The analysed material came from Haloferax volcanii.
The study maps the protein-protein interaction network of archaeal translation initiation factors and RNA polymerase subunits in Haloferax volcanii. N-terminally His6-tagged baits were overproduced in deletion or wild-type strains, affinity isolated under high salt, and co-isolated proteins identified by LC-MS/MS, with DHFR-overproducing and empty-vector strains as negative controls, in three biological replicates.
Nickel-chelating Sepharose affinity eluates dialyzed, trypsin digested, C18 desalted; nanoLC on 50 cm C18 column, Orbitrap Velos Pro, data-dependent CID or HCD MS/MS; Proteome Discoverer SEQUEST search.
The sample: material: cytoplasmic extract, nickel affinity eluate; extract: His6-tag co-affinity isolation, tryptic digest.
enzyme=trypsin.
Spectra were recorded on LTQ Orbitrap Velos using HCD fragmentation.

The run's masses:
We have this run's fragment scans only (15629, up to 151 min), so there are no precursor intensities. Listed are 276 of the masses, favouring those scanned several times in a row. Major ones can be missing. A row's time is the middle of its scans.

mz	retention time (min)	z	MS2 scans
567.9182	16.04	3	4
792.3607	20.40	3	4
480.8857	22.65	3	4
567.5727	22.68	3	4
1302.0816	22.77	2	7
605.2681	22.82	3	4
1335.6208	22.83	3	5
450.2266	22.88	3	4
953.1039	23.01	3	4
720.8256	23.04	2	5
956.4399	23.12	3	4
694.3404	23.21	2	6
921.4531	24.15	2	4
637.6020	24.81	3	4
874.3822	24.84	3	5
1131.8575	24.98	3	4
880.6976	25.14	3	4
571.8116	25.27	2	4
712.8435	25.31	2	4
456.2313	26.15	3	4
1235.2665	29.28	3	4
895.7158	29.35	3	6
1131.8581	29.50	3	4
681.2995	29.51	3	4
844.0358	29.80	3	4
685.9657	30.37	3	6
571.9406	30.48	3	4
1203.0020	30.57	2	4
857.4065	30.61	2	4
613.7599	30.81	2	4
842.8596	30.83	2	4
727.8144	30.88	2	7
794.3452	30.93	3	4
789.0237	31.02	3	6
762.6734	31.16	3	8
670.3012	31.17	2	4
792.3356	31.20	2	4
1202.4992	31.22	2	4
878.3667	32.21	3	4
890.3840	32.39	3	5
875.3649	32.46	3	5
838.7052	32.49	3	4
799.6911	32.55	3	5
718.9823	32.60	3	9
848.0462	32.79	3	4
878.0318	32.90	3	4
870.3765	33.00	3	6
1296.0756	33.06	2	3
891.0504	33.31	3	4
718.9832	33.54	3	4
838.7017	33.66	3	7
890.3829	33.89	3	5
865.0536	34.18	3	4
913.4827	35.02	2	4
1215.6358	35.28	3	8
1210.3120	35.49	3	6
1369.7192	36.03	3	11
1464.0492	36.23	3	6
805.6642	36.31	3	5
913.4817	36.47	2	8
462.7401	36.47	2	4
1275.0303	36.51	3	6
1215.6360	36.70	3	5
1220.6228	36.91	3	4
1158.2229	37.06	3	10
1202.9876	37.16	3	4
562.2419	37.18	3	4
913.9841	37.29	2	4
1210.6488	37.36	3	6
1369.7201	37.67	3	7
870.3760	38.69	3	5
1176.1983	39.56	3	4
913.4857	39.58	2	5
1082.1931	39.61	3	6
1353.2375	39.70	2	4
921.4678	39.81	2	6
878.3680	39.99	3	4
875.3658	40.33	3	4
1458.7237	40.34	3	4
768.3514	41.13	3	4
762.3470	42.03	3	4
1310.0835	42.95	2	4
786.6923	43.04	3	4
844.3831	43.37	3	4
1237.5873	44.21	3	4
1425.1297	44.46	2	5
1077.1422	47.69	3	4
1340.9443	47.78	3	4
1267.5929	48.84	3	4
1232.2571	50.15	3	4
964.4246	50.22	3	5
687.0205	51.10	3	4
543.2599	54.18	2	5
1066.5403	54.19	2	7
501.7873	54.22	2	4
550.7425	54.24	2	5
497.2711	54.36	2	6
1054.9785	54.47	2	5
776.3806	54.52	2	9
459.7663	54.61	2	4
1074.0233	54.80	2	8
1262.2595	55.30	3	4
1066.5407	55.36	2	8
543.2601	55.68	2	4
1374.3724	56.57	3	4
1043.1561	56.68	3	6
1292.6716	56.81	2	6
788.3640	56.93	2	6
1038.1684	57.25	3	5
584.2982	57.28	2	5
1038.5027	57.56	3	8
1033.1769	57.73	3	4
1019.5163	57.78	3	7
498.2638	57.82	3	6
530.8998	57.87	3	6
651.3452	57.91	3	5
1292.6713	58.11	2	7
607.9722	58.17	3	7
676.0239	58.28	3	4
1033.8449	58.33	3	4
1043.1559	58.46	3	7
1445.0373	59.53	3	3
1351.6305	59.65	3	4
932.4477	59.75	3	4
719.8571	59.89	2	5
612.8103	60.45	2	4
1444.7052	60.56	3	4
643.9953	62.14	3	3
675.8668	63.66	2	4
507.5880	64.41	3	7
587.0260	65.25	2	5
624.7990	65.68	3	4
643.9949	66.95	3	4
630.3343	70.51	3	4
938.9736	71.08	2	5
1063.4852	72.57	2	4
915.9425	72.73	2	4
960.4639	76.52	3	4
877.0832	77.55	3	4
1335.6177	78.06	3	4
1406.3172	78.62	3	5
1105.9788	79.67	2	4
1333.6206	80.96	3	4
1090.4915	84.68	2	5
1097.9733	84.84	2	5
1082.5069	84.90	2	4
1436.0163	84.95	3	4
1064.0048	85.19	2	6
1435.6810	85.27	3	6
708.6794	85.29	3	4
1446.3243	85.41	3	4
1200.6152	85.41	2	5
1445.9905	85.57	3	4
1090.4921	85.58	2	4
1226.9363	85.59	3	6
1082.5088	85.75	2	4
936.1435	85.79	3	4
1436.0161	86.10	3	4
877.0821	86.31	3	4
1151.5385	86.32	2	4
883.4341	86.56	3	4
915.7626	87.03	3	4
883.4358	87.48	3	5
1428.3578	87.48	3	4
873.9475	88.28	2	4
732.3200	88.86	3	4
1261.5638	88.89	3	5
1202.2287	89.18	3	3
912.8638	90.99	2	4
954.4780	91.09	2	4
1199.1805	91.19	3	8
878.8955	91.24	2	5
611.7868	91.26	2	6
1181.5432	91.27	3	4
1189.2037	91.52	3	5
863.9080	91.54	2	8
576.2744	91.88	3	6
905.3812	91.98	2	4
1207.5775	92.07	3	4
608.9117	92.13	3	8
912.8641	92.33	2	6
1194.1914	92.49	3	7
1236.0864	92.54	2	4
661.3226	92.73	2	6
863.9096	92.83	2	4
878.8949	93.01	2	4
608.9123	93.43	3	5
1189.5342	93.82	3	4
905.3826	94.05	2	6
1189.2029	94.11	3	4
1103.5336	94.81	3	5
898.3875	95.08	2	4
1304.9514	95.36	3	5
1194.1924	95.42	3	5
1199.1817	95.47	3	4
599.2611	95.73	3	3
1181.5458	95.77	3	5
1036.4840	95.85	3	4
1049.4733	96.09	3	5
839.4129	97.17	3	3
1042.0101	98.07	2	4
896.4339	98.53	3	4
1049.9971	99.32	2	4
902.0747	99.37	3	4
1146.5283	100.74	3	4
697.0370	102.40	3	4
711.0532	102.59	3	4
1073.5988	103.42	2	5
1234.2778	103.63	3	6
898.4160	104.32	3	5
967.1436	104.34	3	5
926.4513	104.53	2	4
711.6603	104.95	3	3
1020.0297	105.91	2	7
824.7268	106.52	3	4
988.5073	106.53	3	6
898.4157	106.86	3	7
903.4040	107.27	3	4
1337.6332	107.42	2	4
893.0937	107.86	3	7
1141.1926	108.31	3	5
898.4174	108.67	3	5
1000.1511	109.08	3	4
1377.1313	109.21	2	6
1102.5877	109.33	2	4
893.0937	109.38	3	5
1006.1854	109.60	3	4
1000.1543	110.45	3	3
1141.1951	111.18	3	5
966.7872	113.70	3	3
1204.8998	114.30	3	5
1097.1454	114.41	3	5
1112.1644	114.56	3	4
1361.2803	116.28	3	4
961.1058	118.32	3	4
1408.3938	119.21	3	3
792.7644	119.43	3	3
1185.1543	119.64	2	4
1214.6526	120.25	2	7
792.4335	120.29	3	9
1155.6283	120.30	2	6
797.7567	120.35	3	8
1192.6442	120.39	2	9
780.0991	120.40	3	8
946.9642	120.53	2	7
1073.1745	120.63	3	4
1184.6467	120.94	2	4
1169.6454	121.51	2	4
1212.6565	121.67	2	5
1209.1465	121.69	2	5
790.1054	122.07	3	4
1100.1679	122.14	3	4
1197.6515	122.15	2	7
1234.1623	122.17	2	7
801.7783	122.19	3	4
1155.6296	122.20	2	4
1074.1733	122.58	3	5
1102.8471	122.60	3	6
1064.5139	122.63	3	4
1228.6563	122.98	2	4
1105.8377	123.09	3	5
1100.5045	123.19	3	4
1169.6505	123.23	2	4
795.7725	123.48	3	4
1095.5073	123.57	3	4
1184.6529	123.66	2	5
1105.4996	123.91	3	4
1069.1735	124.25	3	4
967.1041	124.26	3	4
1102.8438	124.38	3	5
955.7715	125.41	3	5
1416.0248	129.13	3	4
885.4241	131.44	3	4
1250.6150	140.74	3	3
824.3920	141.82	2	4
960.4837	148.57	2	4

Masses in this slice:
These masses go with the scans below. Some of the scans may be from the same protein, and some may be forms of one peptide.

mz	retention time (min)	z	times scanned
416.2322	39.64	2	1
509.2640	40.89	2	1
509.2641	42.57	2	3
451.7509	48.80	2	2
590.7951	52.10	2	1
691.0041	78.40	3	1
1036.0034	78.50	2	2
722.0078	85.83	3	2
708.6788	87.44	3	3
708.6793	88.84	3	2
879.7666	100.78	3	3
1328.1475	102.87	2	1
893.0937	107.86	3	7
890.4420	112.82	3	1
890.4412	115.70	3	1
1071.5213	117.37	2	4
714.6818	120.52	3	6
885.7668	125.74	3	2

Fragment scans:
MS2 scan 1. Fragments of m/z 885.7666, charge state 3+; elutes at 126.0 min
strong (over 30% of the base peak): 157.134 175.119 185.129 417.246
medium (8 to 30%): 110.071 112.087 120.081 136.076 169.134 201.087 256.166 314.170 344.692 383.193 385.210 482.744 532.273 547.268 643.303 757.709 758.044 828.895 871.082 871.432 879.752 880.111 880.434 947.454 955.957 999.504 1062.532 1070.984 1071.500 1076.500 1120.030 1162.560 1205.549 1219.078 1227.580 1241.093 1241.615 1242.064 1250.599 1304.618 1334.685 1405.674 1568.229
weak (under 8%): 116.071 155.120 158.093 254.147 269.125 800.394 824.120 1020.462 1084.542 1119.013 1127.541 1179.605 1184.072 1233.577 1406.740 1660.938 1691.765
ID: ALAELTERDYATVEEFERDLER 99%
Fragment matches:
112.087 R-NH3 immonium
120.081 F immonium
136.076 Y immonium
157.134 a2
158.093 y1-NH3
175.119 y1
185.129 b2
201.087 AE internal
256.166 b3
314.170 LAE internal
344.692 y5²⁺
385.210 b4
417.246 y3
482.744 y7²⁺
532.273 y4
547.268 y8²⁺
800.394 y6-NH3
828.895 y13²⁺
947.454 y7-NH3
955.957 y15-NH3²⁺
999.504 b9
1020.462 y16-NH3²⁺
1070.984 y17-NH3²⁺
1076.500 y8-NH3
1120.030 b19²⁺
1127.541 y18-NH3²⁺
1205.549 y9-NH3
1227.580 y20-NH3²⁺
1241.093 b21²⁺
1304.618 y10-NH3
1405.674 y11-NH3

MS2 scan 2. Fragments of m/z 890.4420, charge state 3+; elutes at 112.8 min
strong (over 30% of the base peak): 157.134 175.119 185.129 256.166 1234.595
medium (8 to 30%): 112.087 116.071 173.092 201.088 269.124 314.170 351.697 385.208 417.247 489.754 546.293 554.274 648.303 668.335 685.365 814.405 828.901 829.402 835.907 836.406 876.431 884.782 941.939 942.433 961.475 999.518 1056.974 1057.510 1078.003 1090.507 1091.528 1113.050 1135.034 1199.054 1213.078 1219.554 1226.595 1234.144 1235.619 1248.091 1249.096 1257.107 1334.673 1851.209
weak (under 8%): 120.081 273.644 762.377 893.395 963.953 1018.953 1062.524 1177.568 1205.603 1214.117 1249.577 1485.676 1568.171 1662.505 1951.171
ID: unassigned

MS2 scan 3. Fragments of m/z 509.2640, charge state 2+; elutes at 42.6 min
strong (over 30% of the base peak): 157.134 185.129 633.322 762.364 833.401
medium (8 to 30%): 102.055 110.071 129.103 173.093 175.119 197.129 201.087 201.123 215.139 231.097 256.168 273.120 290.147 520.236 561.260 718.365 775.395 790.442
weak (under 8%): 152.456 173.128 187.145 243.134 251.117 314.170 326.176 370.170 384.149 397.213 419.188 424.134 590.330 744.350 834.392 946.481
ID: ALAELTERD 99%
Fragment matches:
102.055 E immonium
157.134 a2
173.093 AE-CO internal
185.129 b2
187.145 LT-CO internal
197.129 LT-H2O internal
201.087 AE internal
215.139 LT internal
231.097 TE internal
243.134 EL internal
256.168 b3
273.120 y2-NH3
290.147 y2
314.170 LAE internal
419.188 y3
520.236 y4
633.322 y5
744.350 y6-H2O
762.364 y6
833.401 y7
946.481 y8

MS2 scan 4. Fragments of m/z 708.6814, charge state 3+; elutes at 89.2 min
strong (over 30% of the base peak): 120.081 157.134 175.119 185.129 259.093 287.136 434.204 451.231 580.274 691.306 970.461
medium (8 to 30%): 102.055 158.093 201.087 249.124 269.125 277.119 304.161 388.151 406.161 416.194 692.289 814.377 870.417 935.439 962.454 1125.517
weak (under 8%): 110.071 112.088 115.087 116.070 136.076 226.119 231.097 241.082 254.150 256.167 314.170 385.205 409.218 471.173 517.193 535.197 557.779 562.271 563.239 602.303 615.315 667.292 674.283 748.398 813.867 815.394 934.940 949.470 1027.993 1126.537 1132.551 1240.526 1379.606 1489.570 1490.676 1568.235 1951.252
Against scan 1, the neutral mass is about 531.26 Da lighter. Recurring here: that scan's b2, b3, b4 and y1.
ID: ALAELTERDYATVE[Dehydrated]EFER 85%
Fragment matches:
102.055 E immonium
112.088 R-NH3 immonium
120.081 F immonium
136.076 Y immonium
157.134 a2
158.093 y1-NH3
175.119 y1
185.129 b2
201.087 AE internal
226.119 y3²⁺
231.097 TE internal
241.082 E[Dehydrated]E internal
249.124 EF-CO internal
256.167 b3
277.119 EF internal
287.136 y2-NH3
304.161 y2
314.170 LAE internal
385.205 b4
388.151 E[Dehydrated]EF internal
406.161 EFE internal
434.204 y3-NH3
451.231 y3
517.193 E[Dehydrated]EFE internal
562.271 y4-H2O
563.239 y4-NH3
580.274 y4
674.283 y5-NH3
691.306 y5
813.867 y13²⁺
870.417 y14²⁺
934.940 y15²⁺
935.439 y15²⁺ isotope
962.454 y8
970.461 y16²⁺
1125.517 y9
1240.526 y10
1379.606 y11-NH3

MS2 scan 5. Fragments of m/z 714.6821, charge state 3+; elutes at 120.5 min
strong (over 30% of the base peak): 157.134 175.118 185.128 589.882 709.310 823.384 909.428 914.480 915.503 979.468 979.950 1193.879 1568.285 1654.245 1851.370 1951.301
Relative to scan 4, this peptide measures about 18.00 Da heavier. The peaks in common include scan 4's b2 and y1. Moved by the same mass, divided by the ion's charge: scan 4's y5 to 709.310, y16²⁺ to 979.468.
ID: ALAELTERDYATVEEFER 60%
Fragment matches:
157.134 a2
175.118 y1
185.128 b2
709.310 y5
909.428 y7
979.468 y16²⁺

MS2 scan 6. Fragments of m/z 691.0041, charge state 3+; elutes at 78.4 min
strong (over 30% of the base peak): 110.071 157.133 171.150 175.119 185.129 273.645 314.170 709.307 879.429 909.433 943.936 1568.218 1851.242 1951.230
Against scan 4, this peptide measures about 53.03 Da lighter. Recurring here: that scan's y1. Shifted by that mass, divided by the ion's charge: that scan's y8 to 909.433 (y7 here), y16²⁺ to 943.936 (y15²⁺ here).
ID: LAELTERDYATVEEFER 90%
Fragment matches:
157.133 a2
175.119 y1
185.129 b2
314.170 b3
709.307 y5
879.429 y14²⁺
909.433 y7
943.936 y15²⁺

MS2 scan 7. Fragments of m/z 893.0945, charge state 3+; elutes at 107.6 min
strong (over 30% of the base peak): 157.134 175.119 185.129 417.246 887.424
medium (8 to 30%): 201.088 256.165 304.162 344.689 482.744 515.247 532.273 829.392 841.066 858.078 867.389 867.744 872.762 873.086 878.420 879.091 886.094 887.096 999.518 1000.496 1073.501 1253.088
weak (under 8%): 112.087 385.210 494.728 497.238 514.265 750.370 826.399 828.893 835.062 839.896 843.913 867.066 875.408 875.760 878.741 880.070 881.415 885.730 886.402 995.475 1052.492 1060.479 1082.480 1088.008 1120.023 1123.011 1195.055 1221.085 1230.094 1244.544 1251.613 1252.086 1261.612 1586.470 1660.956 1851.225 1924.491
Against scan 1, the neutral mass is about 21.98 Da heavier. Recurring here: scan 1's b3, b4, b9, y1, y3, y4, y5²⁺ and y7²⁺. Moved by the same mass, divided by the ion's charge: scan 1's b21²⁺ to 1252.086, y13²⁺ to 839.896.
ID: ALAELTERDYATVEEFERDLER + a sodium ion in place of a proton (+21.982 Da) (site open) 90%
Fragment matches:
112.087 R-NH3 immonium
157.134 a2
175.119 y1
185.129 b2
201.088 AE internal
256.165 b3
304.162 y2
344.689 y5²⁺
385.210 b4
417.246 y3
482.744 y7²⁺
514.265 y4-H2O
515.247 y4-NH3
532.273 y4
839.896 y13²⁺
887.096 precursor-H2O³⁺
887.424 precursor-NH3³⁺
995.475 b17²⁺
999.518 b9
1073.501 b18²⁺
1244.544 y9
1252.086 b21²⁺

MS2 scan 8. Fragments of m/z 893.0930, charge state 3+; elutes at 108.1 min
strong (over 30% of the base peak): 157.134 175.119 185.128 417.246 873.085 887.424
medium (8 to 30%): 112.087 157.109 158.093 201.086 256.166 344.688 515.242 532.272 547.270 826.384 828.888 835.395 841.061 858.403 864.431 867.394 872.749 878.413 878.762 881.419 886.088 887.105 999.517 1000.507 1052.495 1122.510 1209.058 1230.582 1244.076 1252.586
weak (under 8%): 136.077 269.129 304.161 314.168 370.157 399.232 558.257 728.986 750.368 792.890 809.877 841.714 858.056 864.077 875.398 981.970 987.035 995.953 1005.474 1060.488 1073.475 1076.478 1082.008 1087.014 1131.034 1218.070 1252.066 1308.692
ID: ALAELTERDYATVEEFERDLER and a sodium ion in place of a proton (+21.982 Da), position not fixed by the fragments 40%
Fragment matches:
112.087 R-NH3 immonium
136.077 Y immonium
157.109 y1-H2O
157.134 a2
158.093 y1-NH3
175.119 y1
185.128 b2
256.166 b3
304.161 y2
344.688 y5²⁺
399.232 y3-H2O
417.246 y3
515.242 y4-NH3
532.272 y4
547.270 y8²⁺
750.368 b7
792.890 b14²⁺
828.888 y13²⁺
887.105 precursor-H2O³⁺
887.424 precursor-NH3³⁺
1122.510 b19-NH3²⁺
1131.034 b19²⁺
1252.066 b21²⁺

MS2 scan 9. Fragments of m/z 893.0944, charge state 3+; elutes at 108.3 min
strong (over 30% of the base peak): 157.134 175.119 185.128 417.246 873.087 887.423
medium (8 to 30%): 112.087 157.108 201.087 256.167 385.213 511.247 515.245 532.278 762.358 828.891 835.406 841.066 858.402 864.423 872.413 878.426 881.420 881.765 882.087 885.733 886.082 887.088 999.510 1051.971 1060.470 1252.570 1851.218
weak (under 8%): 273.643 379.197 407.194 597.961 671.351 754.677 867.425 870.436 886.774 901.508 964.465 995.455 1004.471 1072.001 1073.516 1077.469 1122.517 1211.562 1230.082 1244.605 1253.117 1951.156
ID: ALAELTERDYATVEEFERDLER + a sodium ion in place of a proton (+21.982 Da) (site open) 40%
Fragment matches:
112.087 R-NH3 immonium
157.108 y1-H2O
157.134 a2
175.119 y1
185.128 b2
201.087 AE internal
256.167 b3
385.213 b4
417.246 y3
511.247 b9²⁺
515.245 y4-NH3
532.278 y4
671.351 y5-NH3
828.891 y13²⁺
887.088 precursor-H2O³⁺
887.423 precursor-NH3³⁺
964.465 y15²⁺
995.455 b17²⁺
1004.471 b9-NH3
1073.516 b18²⁺
1122.517 b19-NH3²⁺
1211.562 y19²⁺

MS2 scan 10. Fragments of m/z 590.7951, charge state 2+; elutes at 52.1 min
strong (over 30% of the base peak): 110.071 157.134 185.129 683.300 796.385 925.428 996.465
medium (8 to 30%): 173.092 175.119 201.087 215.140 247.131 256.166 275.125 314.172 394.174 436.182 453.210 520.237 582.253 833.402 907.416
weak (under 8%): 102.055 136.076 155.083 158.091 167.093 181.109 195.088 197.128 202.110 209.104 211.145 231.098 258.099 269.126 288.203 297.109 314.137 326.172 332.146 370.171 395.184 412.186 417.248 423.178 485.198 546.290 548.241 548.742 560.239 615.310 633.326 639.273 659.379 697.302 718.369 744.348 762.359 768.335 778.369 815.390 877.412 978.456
Against scan 3, this peptide measures about 163.06 Da heavier. Recurring here: that scan's b2 and b3. Shifted by that mass: scan 3's y2 to 453.210 (y3 here), y3 to 582.253 (y4 here), y4 to 683.300 (y5 here), y5 to 796.385 (y6 here), y6 to 925.428 (y7 here).
ID: ALAELTERDY 99%
Fragment matches:
102.055 E immonium
136.076 Y immonium
157.134 a2
173.092 AE-CO internal
185.129 b2
197.128 LT-H2O internal
201.087 AE internal
215.140 LT internal
231.098 TE internal
256.166 b3
297.109 y2
314.172 LAE internal
436.182 y3-NH3
453.210 y3
582.253 y4
683.300 y5
778.369 y6-H2O
796.385 y6
907.416 y7-H2O
925.428 y7
978.456 y8-H2O
996.465 y8

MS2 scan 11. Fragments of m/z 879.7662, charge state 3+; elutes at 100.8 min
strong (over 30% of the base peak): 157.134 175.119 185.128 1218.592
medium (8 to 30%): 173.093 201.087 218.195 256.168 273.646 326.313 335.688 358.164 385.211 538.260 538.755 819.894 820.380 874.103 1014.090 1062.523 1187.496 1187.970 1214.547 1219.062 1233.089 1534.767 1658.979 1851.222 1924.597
ID: ALAELTERDYATVEEFERD[Dehydrated]LER 25% or ALAELTERDYATVEEFERDLE[Dehydrated]R 10%
The doubt is over which residue is modified.
Fragment matches for the leading candidate:
157.134 a2
173.093 AT internal
175.119 y1
185.128 b2
201.087 AE internal
256.168 b3
335.688 y5²⁺
358.164 VEE internal
385.211 b4
538.260 y8²⁺
819.894 y13²⁺
874.103 precursor-NH3³⁺
1062.523 b18²⁺
1218.592 y20-NH3²⁺

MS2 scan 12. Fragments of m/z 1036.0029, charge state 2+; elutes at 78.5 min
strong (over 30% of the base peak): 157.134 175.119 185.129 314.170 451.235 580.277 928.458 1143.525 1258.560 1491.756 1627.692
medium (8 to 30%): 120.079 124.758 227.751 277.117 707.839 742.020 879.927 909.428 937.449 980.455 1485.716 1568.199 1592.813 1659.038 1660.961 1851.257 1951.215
Same neutral mass as scan 6, at another charge and at about the same time. Shared peaks include that scan's b2, b3, y1 and y7.
ID: LAELTERDYATVEEFER 99%
Fragment matches:
120.079 F immonium
157.134 a2
175.119 y1
185.129 b2
277.117 EF internal
314.170 b3
451.235 y3
580.277 y4
707.839 y11²⁺
909.428 y7
928.458 b8
980.455 y8
1143.525 y9
1258.560 y10
1491.756 b13
1627.692 y13-NH3

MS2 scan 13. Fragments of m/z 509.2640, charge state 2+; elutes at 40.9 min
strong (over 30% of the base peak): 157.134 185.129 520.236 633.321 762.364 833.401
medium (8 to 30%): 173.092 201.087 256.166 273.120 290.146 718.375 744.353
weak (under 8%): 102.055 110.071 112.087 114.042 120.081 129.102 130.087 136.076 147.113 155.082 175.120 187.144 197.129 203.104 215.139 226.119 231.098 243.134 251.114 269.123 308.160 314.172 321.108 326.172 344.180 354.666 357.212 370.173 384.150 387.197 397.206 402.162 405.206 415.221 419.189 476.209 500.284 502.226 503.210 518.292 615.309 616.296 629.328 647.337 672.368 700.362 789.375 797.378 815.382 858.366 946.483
Same precursor as scan 3, but 2 min earlier. The peaks in common include scan 3's b3, y2, y3, y4, y5, y6, y7 and y8.
ID: ALAELTERD 99%
Fragment matches:
102.055 E immonium
112.087 R-NH3 immonium
157.134 a2
173.092 AE-CO internal
185.129 b2
187.144 LT-CO internal
197.129 LT-H2O internal
201.087 AE internal
203.104 TE-CO internal
215.139 LT internal
231.098 TE internal
243.134 EL internal
256.166 b3
273.120 y2-NH3
290.146 y2
308.160 y5-H2O²⁺
314.172 LAE internal
326.172 ELT-H2O internal
344.180 ELT internal
387.197 TER internal
402.162 y3-NH3
415.221 AELT internal
419.189 y3
500.284 LTER internal
502.226 y4-H2O
503.210 y4-NH3
520.236 y4
615.309 y5-H2O
616.296 y5-NH3
633.321 y5
744.353 y6-H2O
762.364 y6
833.401 y7
946.483 y8

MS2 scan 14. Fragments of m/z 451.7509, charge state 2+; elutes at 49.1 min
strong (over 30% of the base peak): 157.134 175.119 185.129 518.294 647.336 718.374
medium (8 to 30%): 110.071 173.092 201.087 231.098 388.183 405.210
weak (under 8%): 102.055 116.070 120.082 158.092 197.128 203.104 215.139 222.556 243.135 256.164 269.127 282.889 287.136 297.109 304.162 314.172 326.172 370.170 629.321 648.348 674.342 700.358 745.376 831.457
Against scan 3, this peptide measures about 115.03 Da lighter. The peaks in common include scan 3's b2 and b3. Moved by the same mass: scan 3's y2 to 175.119 (y1 here), y3 to 304.162 (y2 here), y4 to 405.210 (y3 here), y5 to 518.294 (y4 here), y6 to 647.336 (y5 here).
ID: ALAELTER 99%
Fragment matches:
102.055 E immonium
157.134 a2
158.092 y1-NH3
173.092 AE-CO internal
175.119 y1
185.129 b2
197.128 LT-H2O internal
201.087 AE internal
203.104 TE-CO internal
215.139 LT internal
231.098 TE internal
243.135 EL internal
256.164 b3
287.136 y2-NH3
304.162 y2
314.172 LAE internal
388.183 y3-NH3
405.210 y3
518.294 y4
629.321 y5-H2O
647.336 y5
700.358 y6-H2O
718.374 y6
831.457 y7

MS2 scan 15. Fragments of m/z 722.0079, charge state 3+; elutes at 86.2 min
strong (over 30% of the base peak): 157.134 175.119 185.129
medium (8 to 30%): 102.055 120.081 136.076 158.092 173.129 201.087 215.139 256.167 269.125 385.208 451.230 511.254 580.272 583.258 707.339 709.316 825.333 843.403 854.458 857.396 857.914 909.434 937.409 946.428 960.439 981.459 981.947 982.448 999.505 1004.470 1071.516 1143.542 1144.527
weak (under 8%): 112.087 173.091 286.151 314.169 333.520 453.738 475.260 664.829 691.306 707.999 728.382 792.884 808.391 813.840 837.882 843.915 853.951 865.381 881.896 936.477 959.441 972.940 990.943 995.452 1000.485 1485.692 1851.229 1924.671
Against scan 7, this peptide measures about 513.26 Da lighter. Shared peaks include scan 7's b2, b3, b4 and y1. Shifted by that mass, divided by the ion's charge: scan 7's b21²⁺ to 995.452 (b17²⁺ here).
ID: ALAELTERDYATVEEFER with a sodium ion in place of a proton (+21.982 Da); the site is not settled 90%
Fragment matches:
102.055 E immonium
112.087 R-NH3 immonium
120.081 F immonium
136.076 Y immonium
157.134 a2
158.092 y1-NH3
173.091 AT internal
175.119 y1
185.129 b2
201.087 AE internal
215.139 LT internal
256.167 b3
286.151 y2-H2O
314.169 LAE internal
385.208 b4
451.230 y3
453.738 b8²⁺
511.254 b9²⁺
580.272 y4
691.306 y5-H2O
709.316 y5
792.884 b14²⁺
808.391 y6
857.396 b15²⁺
881.896 y14-NH3²⁺
909.434 y7
946.428 y15-NH3²⁺
981.459 y16-H2O²⁺
981.947 y16-NH3²⁺
982.448 y16-NH3²⁺ isotope
995.452 b17²⁺
1004.470 b9-NH3
1143.542 y9

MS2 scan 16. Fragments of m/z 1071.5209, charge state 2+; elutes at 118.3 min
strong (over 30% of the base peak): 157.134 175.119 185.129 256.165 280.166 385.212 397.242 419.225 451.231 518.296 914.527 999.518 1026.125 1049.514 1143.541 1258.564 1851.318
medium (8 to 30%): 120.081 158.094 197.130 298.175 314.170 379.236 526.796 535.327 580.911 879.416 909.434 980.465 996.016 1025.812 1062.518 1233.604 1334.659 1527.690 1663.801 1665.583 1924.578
Against scan 4, this peptide measures about 18.00 Da heavier. Shared peaks include that scan's b2, b3, b4, y1 and y3. Moved by the same mass, divided by the ion's charge: that scan's y8 to 980.465, y9 to 1143.541, y14²⁺ to 879.416.
ID: ALAELTERDYATVEEFER 99%
Fragment matches:
120.081 F immonium
157.134 a2
158.094 y1-NH3
175.119 y1
185.129 b2
256.165 b3
314.170 LAE internal
385.212 b4
451.231 y3
879.416 y14²⁺
909.434 y7
980.465 y8
999.518 b9
1062.518 precursor-H2O²⁺
1143.541 y9
1233.604 b11
1258.564 y10
1334.659 b12

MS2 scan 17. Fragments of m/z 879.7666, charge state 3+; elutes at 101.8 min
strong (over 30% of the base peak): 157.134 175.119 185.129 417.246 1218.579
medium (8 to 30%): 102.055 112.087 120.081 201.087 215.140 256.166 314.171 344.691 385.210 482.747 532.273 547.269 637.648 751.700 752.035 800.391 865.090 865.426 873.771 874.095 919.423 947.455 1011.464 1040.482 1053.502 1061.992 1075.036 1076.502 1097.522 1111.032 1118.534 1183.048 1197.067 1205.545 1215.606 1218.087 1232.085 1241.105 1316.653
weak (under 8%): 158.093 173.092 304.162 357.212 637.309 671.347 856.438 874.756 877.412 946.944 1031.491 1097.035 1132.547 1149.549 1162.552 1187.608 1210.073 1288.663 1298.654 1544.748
Against scan 1, this peptide measures about 18.00 Da lighter. Shared peaks include that scan's b3, b4, y1, y3, y4, y5²⁺, y7²⁺ and y8²⁺. Moved by the same mass, divided by the ion's charge: that scan's b19²⁺ to 1111.032, b21²⁺ to 1232.085.
ID: ALAELTERD[Dehydrated]YATVEEFERDLER 75%
Fragment matches:
102.055 E immonium
112.087 R-NH3 immonium
120.081 F immonium
157.134 a2
158.093 y1-NH3
173.092 AT internal
175.119 y1
185.129 b2
201.087 AE internal
215.140 LT internal
256.166 b3
304.162 y2
314.171 LAE internal
344.691 y5²⁺
357.212 a4
385.210 b4
417.246 y3
482.747 y7²⁺
532.273 y4
547.269 y8²⁺
671.347 y5-NH3
800.391 y6-NH3
873.771 precursor-H2O³⁺
874.095 precursor-NH3³⁺
877.412 y14²⁺
946.944 y15-NH3²⁺
947.455 y7-NH3
1011.464 y16-NH3²⁺
1053.502 b18²⁺
1061.992 y17-NH3²⁺
1076.502 y8-NH3
1111.032 b19²⁺
1118.534 y18-NH3²⁺
1183.048 y19-NH3²⁺
1187.608 a11
1205.545 y9-NH3
1215.606 b11
1218.087 y20-H2O²⁺
1218.579 y20-NH3²⁺
1232.085 b21²⁺
1288.663 a12
1298.654 b12-H2O
1316.653 b12
1544.748 b14

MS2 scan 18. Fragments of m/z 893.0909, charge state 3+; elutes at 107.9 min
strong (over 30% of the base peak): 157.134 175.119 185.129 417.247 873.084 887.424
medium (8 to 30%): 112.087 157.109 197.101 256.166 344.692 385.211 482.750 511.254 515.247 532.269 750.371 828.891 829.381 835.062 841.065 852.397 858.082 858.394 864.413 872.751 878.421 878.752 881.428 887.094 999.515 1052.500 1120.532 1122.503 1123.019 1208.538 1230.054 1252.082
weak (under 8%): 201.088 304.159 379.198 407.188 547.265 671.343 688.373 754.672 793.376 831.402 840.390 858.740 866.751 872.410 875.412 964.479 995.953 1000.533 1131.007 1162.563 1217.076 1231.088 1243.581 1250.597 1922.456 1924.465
Same precursor as scan 7 and at about the same time. A modification may sit on another residue here, which would move the fragments between the two sites. The peaks in common include scan 7's b4, b21²⁺, y1, y2, y3, y4, y5²⁺ and y7²⁺.
ID: ALAELTERDYATVEEFERDLER with a sodium ion in place of a proton (+21.982 Da) (unlocalised) 90%
Fragment matches:
112.087 R-NH3 immonium
157.109 y1-H2O
157.134 a2
175.119 y1
185.129 b2
201.088 AE internal
256.166 b3
304.159 y2
344.692 y5²⁺
385.211 b4
417.247 y3
482.750 y7²⁺
511.254 b9²⁺
515.247 y4-NH3
532.269 y4
547.265 y8²⁺
671.343 y5-NH3
688.373 y5
750.371 b7
828.891 y13²⁺
887.094 precursor-H2O³⁺
887.424 precursor-NH3³⁺
964.479 y7
1122.503 b19-NH3²⁺
1131.007 b19²⁺
1243.581 b21-NH3²⁺
1252.082 b21²⁺

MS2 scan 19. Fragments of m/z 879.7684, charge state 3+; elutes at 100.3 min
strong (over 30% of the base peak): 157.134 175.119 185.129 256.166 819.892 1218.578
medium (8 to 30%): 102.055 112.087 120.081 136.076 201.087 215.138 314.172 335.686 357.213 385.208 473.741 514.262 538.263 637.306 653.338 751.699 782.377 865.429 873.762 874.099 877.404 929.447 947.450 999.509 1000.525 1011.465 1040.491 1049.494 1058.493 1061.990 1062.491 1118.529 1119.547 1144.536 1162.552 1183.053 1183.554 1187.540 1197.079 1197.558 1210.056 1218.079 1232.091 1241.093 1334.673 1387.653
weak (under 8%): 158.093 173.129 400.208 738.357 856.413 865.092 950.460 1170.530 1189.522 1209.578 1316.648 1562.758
Against scan 1, the neutral mass is about 17.99 Da lighter. Recurring here: that scan's b2, b3, b4, b9 and y1. Moved by the same mass, divided by the ion's charge: that scan's b21²⁺ to 1232.091, y5²⁺ to 335.686, y7²⁺ to 473.741, y8²⁺ to 538.263, y13²⁺ to 819.892.
ID: ALAELTERDYATVEEFERD[Dehydrated]LER 65% or ALAELTERDYATVEEFERDLE[Dehydrated]R 25%
The doubt is over which residue is modified.
Fragment matches for the leading candidate:
102.055 E immonium
112.087 R-NH3 immonium
120.081 F immonium
136.076 Y immonium
157.134 a2
158.093 y1-NH3
175.119 y1
185.129 b2
201.087 AE internal
215.138 LT internal
256.166 b3
314.172 LAE internal
335.686 y5²⁺
357.213 a4
385.208 b4
400.208 y6²⁺
473.741 y7²⁺
514.262 y4
538.263 y8²⁺
653.338 y5-NH3
738.357 y12²⁺
782.377 y6-NH3
819.892 y13²⁺
873.762 precursor-H2O³⁺
874.099 precursor-NH3³⁺
877.404 y14²⁺
929.447 y7-NH3
999.509 b9
1011.465 y16-NH3²⁺
1058.493 y8-NH3
1061.990 y17-NH3²⁺
1062.491 y17-NH3²⁺ isotope
1118.529 y18-NH3²⁺
1183.053 y19-NH3²⁺
1183.554 y19-NH3²⁺ isotope
1187.540 y9-NH3
1218.079 y20-H2O²⁺
1218.578 y20-NH3²⁺
1232.091 b21²⁺
1316.648 b12-H2O
1334.673 b12
1387.653 y11-NH3
1562.758 b14

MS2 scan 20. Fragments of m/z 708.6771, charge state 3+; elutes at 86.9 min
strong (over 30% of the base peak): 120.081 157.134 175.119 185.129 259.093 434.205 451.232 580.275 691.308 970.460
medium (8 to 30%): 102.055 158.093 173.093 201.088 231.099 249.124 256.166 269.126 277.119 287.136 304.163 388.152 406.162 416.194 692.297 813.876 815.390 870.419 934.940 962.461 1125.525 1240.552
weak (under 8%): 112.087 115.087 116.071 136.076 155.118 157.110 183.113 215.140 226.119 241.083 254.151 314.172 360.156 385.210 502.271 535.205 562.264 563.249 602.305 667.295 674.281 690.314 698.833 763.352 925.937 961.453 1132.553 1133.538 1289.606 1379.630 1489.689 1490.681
Same precursor as scan 4, but 2 min earlier. The peaks in common include that scan's y5, y8, y9, y10, y13²⁺, y14²⁺, y15²⁺ and y16²⁺.
ID: ALAELTERDYATVE[Dehydrated]EFER 85%
Fragment matches:
102.055 E immonium
112.087 R-NH3 immonium
120.081 F immonium
136.076 Y immonium
157.110 y1-H2O
157.134 a2
158.093 y1-NH3
173.093 AT internal
175.119 y1
185.129 b2
201.088 AE internal
215.140 LT internal
226.119 y3²⁺
231.099 TE internal
241.083 E[Dehydrated]E internal
249.124 EF-CO internal
256.166 b3
277.119 EF internal
287.136 y2-NH3
304.163 y2
314.172 LAE internal
385.210 b4
388.152 E[Dehydrated]EF internal
406.162 EFE internal
434.205 y3-NH3
451.232 y3
562.264 y4-H2O
563.249 y4-NH3
580.275 y4
674.281 y5-NH3
690.314 y11-NH3²⁺
691.308 y5
698.833 y11²⁺
763.352 y12²⁺
813.876 y13²⁺
870.419 y14²⁺
925.937 y15-H2O²⁺
934.940 y15²⁺
961.453 y16-H2O²⁺
962.461 y8
970.460 y16²⁺
1125.525 y9
1240.552 y10
1379.630 y11-NH3

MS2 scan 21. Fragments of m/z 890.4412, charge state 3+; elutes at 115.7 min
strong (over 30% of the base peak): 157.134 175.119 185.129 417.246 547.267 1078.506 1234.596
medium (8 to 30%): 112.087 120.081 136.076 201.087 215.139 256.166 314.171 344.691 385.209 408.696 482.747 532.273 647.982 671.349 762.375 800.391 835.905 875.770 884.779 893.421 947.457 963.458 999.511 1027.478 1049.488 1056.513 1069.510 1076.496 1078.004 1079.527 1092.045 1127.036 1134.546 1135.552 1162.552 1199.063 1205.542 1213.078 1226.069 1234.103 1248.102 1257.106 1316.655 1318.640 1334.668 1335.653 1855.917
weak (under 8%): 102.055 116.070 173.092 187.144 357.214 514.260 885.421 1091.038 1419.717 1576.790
Relative to scan 1, this peptide measures about 14.02 Da heavier. Shared peaks include scan 1's b4, b9, y1, y3, y4, y5²⁺, y7²⁺ and y8²⁺. Shifted by that mass, divided by the ion's charge: scan 1's b19²⁺ to 1127.036, b21²⁺ to 1248.102, y13²⁺ to 835.905.
ID: ALAELTERDYATVE[Methyl]EFERDLER 75%
Fragment matches:
102.055 E immonium
112.087 R-NH3 immonium
120.081 F immonium
136.076 Y immonium
157.134 a2
173.092 AT internal
175.119 y1
185.129 b2
187.144 LT-CO internal
201.087 AE internal
215.139 LT internal
256.166 b3
314.171 LAE internal
344.691 y5²⁺
357.214 a4
385.209 b4
417.246 y3
482.747 y7²⁺
514.260 y4-H2O
532.273 y4
547.267 y8²⁺
671.349 y5-NH3
800.391 y6-NH3
835.905 y13²⁺
893.421 y14²⁺
947.457 y7-NH3
999.511 b9
1027.478 y16-NH3²⁺
1076.496 y8-NH3
1078.004 y17-NH3²⁺
1078.506 y17-NH3²⁺ isotope
1127.036 b19²⁺
1134.546 y18-NH3²⁺
1199.063 y19-NH3²⁺
1234.103 y20-H2O²⁺
1248.102 b21²⁺
1316.655 b12-H2O
1318.640 y10-NH3
1334.668 b12
1335.653 y10
1576.790 b14

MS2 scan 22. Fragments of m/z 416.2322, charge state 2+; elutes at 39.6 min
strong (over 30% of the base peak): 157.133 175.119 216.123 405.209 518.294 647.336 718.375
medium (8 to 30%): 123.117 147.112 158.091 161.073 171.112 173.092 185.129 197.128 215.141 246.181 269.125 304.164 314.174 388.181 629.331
Against scan 14, this peptide measures about 71.04 Da lighter. Recurring here: scan 14's y1, y2, y3, y4, y5 and y6. Shifted by that mass: that scan's b3 to 185.129 (b2 here).
ID: LAELTER 99%
Fragment matches:
157.133 a2
158.091 y1-NH3
175.119 y1
185.129 b2
197.128 LT-H2O internal
215.141 LT internal
304.164 y2
314.174 b3
388.181 y3-NH3
405.209 y3
518.294 y4
629.331 y5-H2O
647.336 y5
718.375 y6

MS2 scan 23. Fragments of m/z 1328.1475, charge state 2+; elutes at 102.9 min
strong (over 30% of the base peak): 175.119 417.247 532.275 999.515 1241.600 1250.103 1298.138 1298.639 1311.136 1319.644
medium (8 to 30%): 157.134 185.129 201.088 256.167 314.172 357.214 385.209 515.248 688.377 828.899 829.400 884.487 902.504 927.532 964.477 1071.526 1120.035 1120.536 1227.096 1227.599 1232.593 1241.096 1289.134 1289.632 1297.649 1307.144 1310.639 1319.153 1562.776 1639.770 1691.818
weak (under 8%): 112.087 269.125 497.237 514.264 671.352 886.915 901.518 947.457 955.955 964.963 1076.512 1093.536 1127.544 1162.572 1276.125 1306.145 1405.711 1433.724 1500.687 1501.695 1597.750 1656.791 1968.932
Same neutral mass as scan 1, in a different charge state, but 23 min earlier. The peaks in common include scan 1's b4, b9, b19²⁺, b21²⁺, y1, y3, y4 and y13²⁺.
ID: ALAELTERDYATVEEFERDLER 99%
Fragment matches:
112.087 R-NH3 immonium
157.134 a2
175.119 y1
185.129 b2
201.088 AE internal
256.167 b3
314.172 LAE internal
357.214 a4
385.209 b4
417.247 y3
514.264 y4-H2O
515.248 y4-NH3
532.275 y4
671.352 y5-NH3
688.377 y5
828.899 y13²⁺
829.400 y13²⁺ isotope
884.487 b8
947.457 y7-NH3
955.955 y15-NH3²⁺
999.515 b9
1076.512 y8-NH3
1093.536 y8
1120.035 b19²⁺
1120.536 b19²⁺ isotope
1127.544 y18-NH3²⁺
1162.572 b10
1227.096 y20-H2O²⁺
1227.599 y20-H2O²⁺ isotope
1232.593 b21-NH3²⁺
1241.096 b21²⁺
1241.600 b21²⁺ isotope
1319.153 precursor-H2O²⁺
1319.644 precursor-NH3²⁺
1433.724 b13
1562.776 b14
1639.770 y13-NH3
1656.791 y13
1691.818 b15

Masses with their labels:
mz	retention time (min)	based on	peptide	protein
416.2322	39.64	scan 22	LAELTER	Translation initiation factor eIF-2B (A0A6C0UW22)
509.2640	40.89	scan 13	ALAELTERD	Translation initiation factor eIF-2B (A0A6C0UW22)
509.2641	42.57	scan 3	ALAELTERD	Translation initiation factor eIF-2B (A0A6C0UW22)
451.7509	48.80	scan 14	ALAELTER	Translation initiation factor eIF-2B (A0A6C0UW22)
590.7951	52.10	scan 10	ALAELTERDY	Translation initiation factor eIF-2B (A0A6C0UW22)
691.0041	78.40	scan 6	LAELTERDYATVEEFER	Translation initiation factor eIF-2B (A0A6C0UW22)
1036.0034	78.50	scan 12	LAELTERDYATVEEFER	Translation initiation factor eIF-2B (A0A6C0UW22)
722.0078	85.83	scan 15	ALAELTERDYATVEEFER plus a sodium ion in place of a proton (+21.982 Da), site not determined	Translation initiation factor eIF-2B (A0A6C0UW22)
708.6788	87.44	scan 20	ALAELTERDYATVE[Dehydrated]EFER	Translation initiation factor eIF-2B (A0A6C0UW22)
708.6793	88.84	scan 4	ALAELTERDYATVE[Dehydrated]EFER	Translation initiation factor eIF-2B (A0A6C0UW22)
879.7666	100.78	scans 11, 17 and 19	ALAELTERD[Dehydrated]YATVEEFERDLER (uncertain)	Translation initiation factor eIF-2B (A0A6C0UW22), if the peptide is right
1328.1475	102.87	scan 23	ALAELTERDYATVEEFERDLER	Translation initiation factor eIF-2B (A0A6C0UW22)
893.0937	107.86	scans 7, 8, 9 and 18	ALAELTERDYATVEEFERDLER and a sodium ion in place of a proton (+21.982 Da), position not fixed by the fragments	Translation initiation factor eIF-2B (A0A6C0UW22)
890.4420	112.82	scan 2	unknown	-
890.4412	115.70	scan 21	ALAELTERDYATVE[Methyl]EFERDLER (uncertain)	Translation initiation factor eIF-2B (A0A6C0UW22), if the peptide is right
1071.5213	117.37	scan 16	ALAELTERDYATVEEFER	Translation initiation factor eIF-2B (A0A6C0UW22)
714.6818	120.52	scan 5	ALAELTERDYATVEEFER (uncertain)	Translation initiation factor eIF-2B (A0A6C0UW22), if the peptide is right
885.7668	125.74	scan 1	ALAELTERDYATVEEFERDLER	Translation initiation factor eIF-2B (A0A6C0UW22)

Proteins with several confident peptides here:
- Scans 1, 3, 4, 6, 7, 10, 12, 13, 14, 15, 16, 18, 19, 20, 22 and 23: 7 peptides of Translation initiation factor eIF-2B (FQA18_04565, A0A6C0UW22). These scans cover residues 27-48 of its 282 residues. Scans 5, 8, 9, 11, 17 and 21 may belong here too.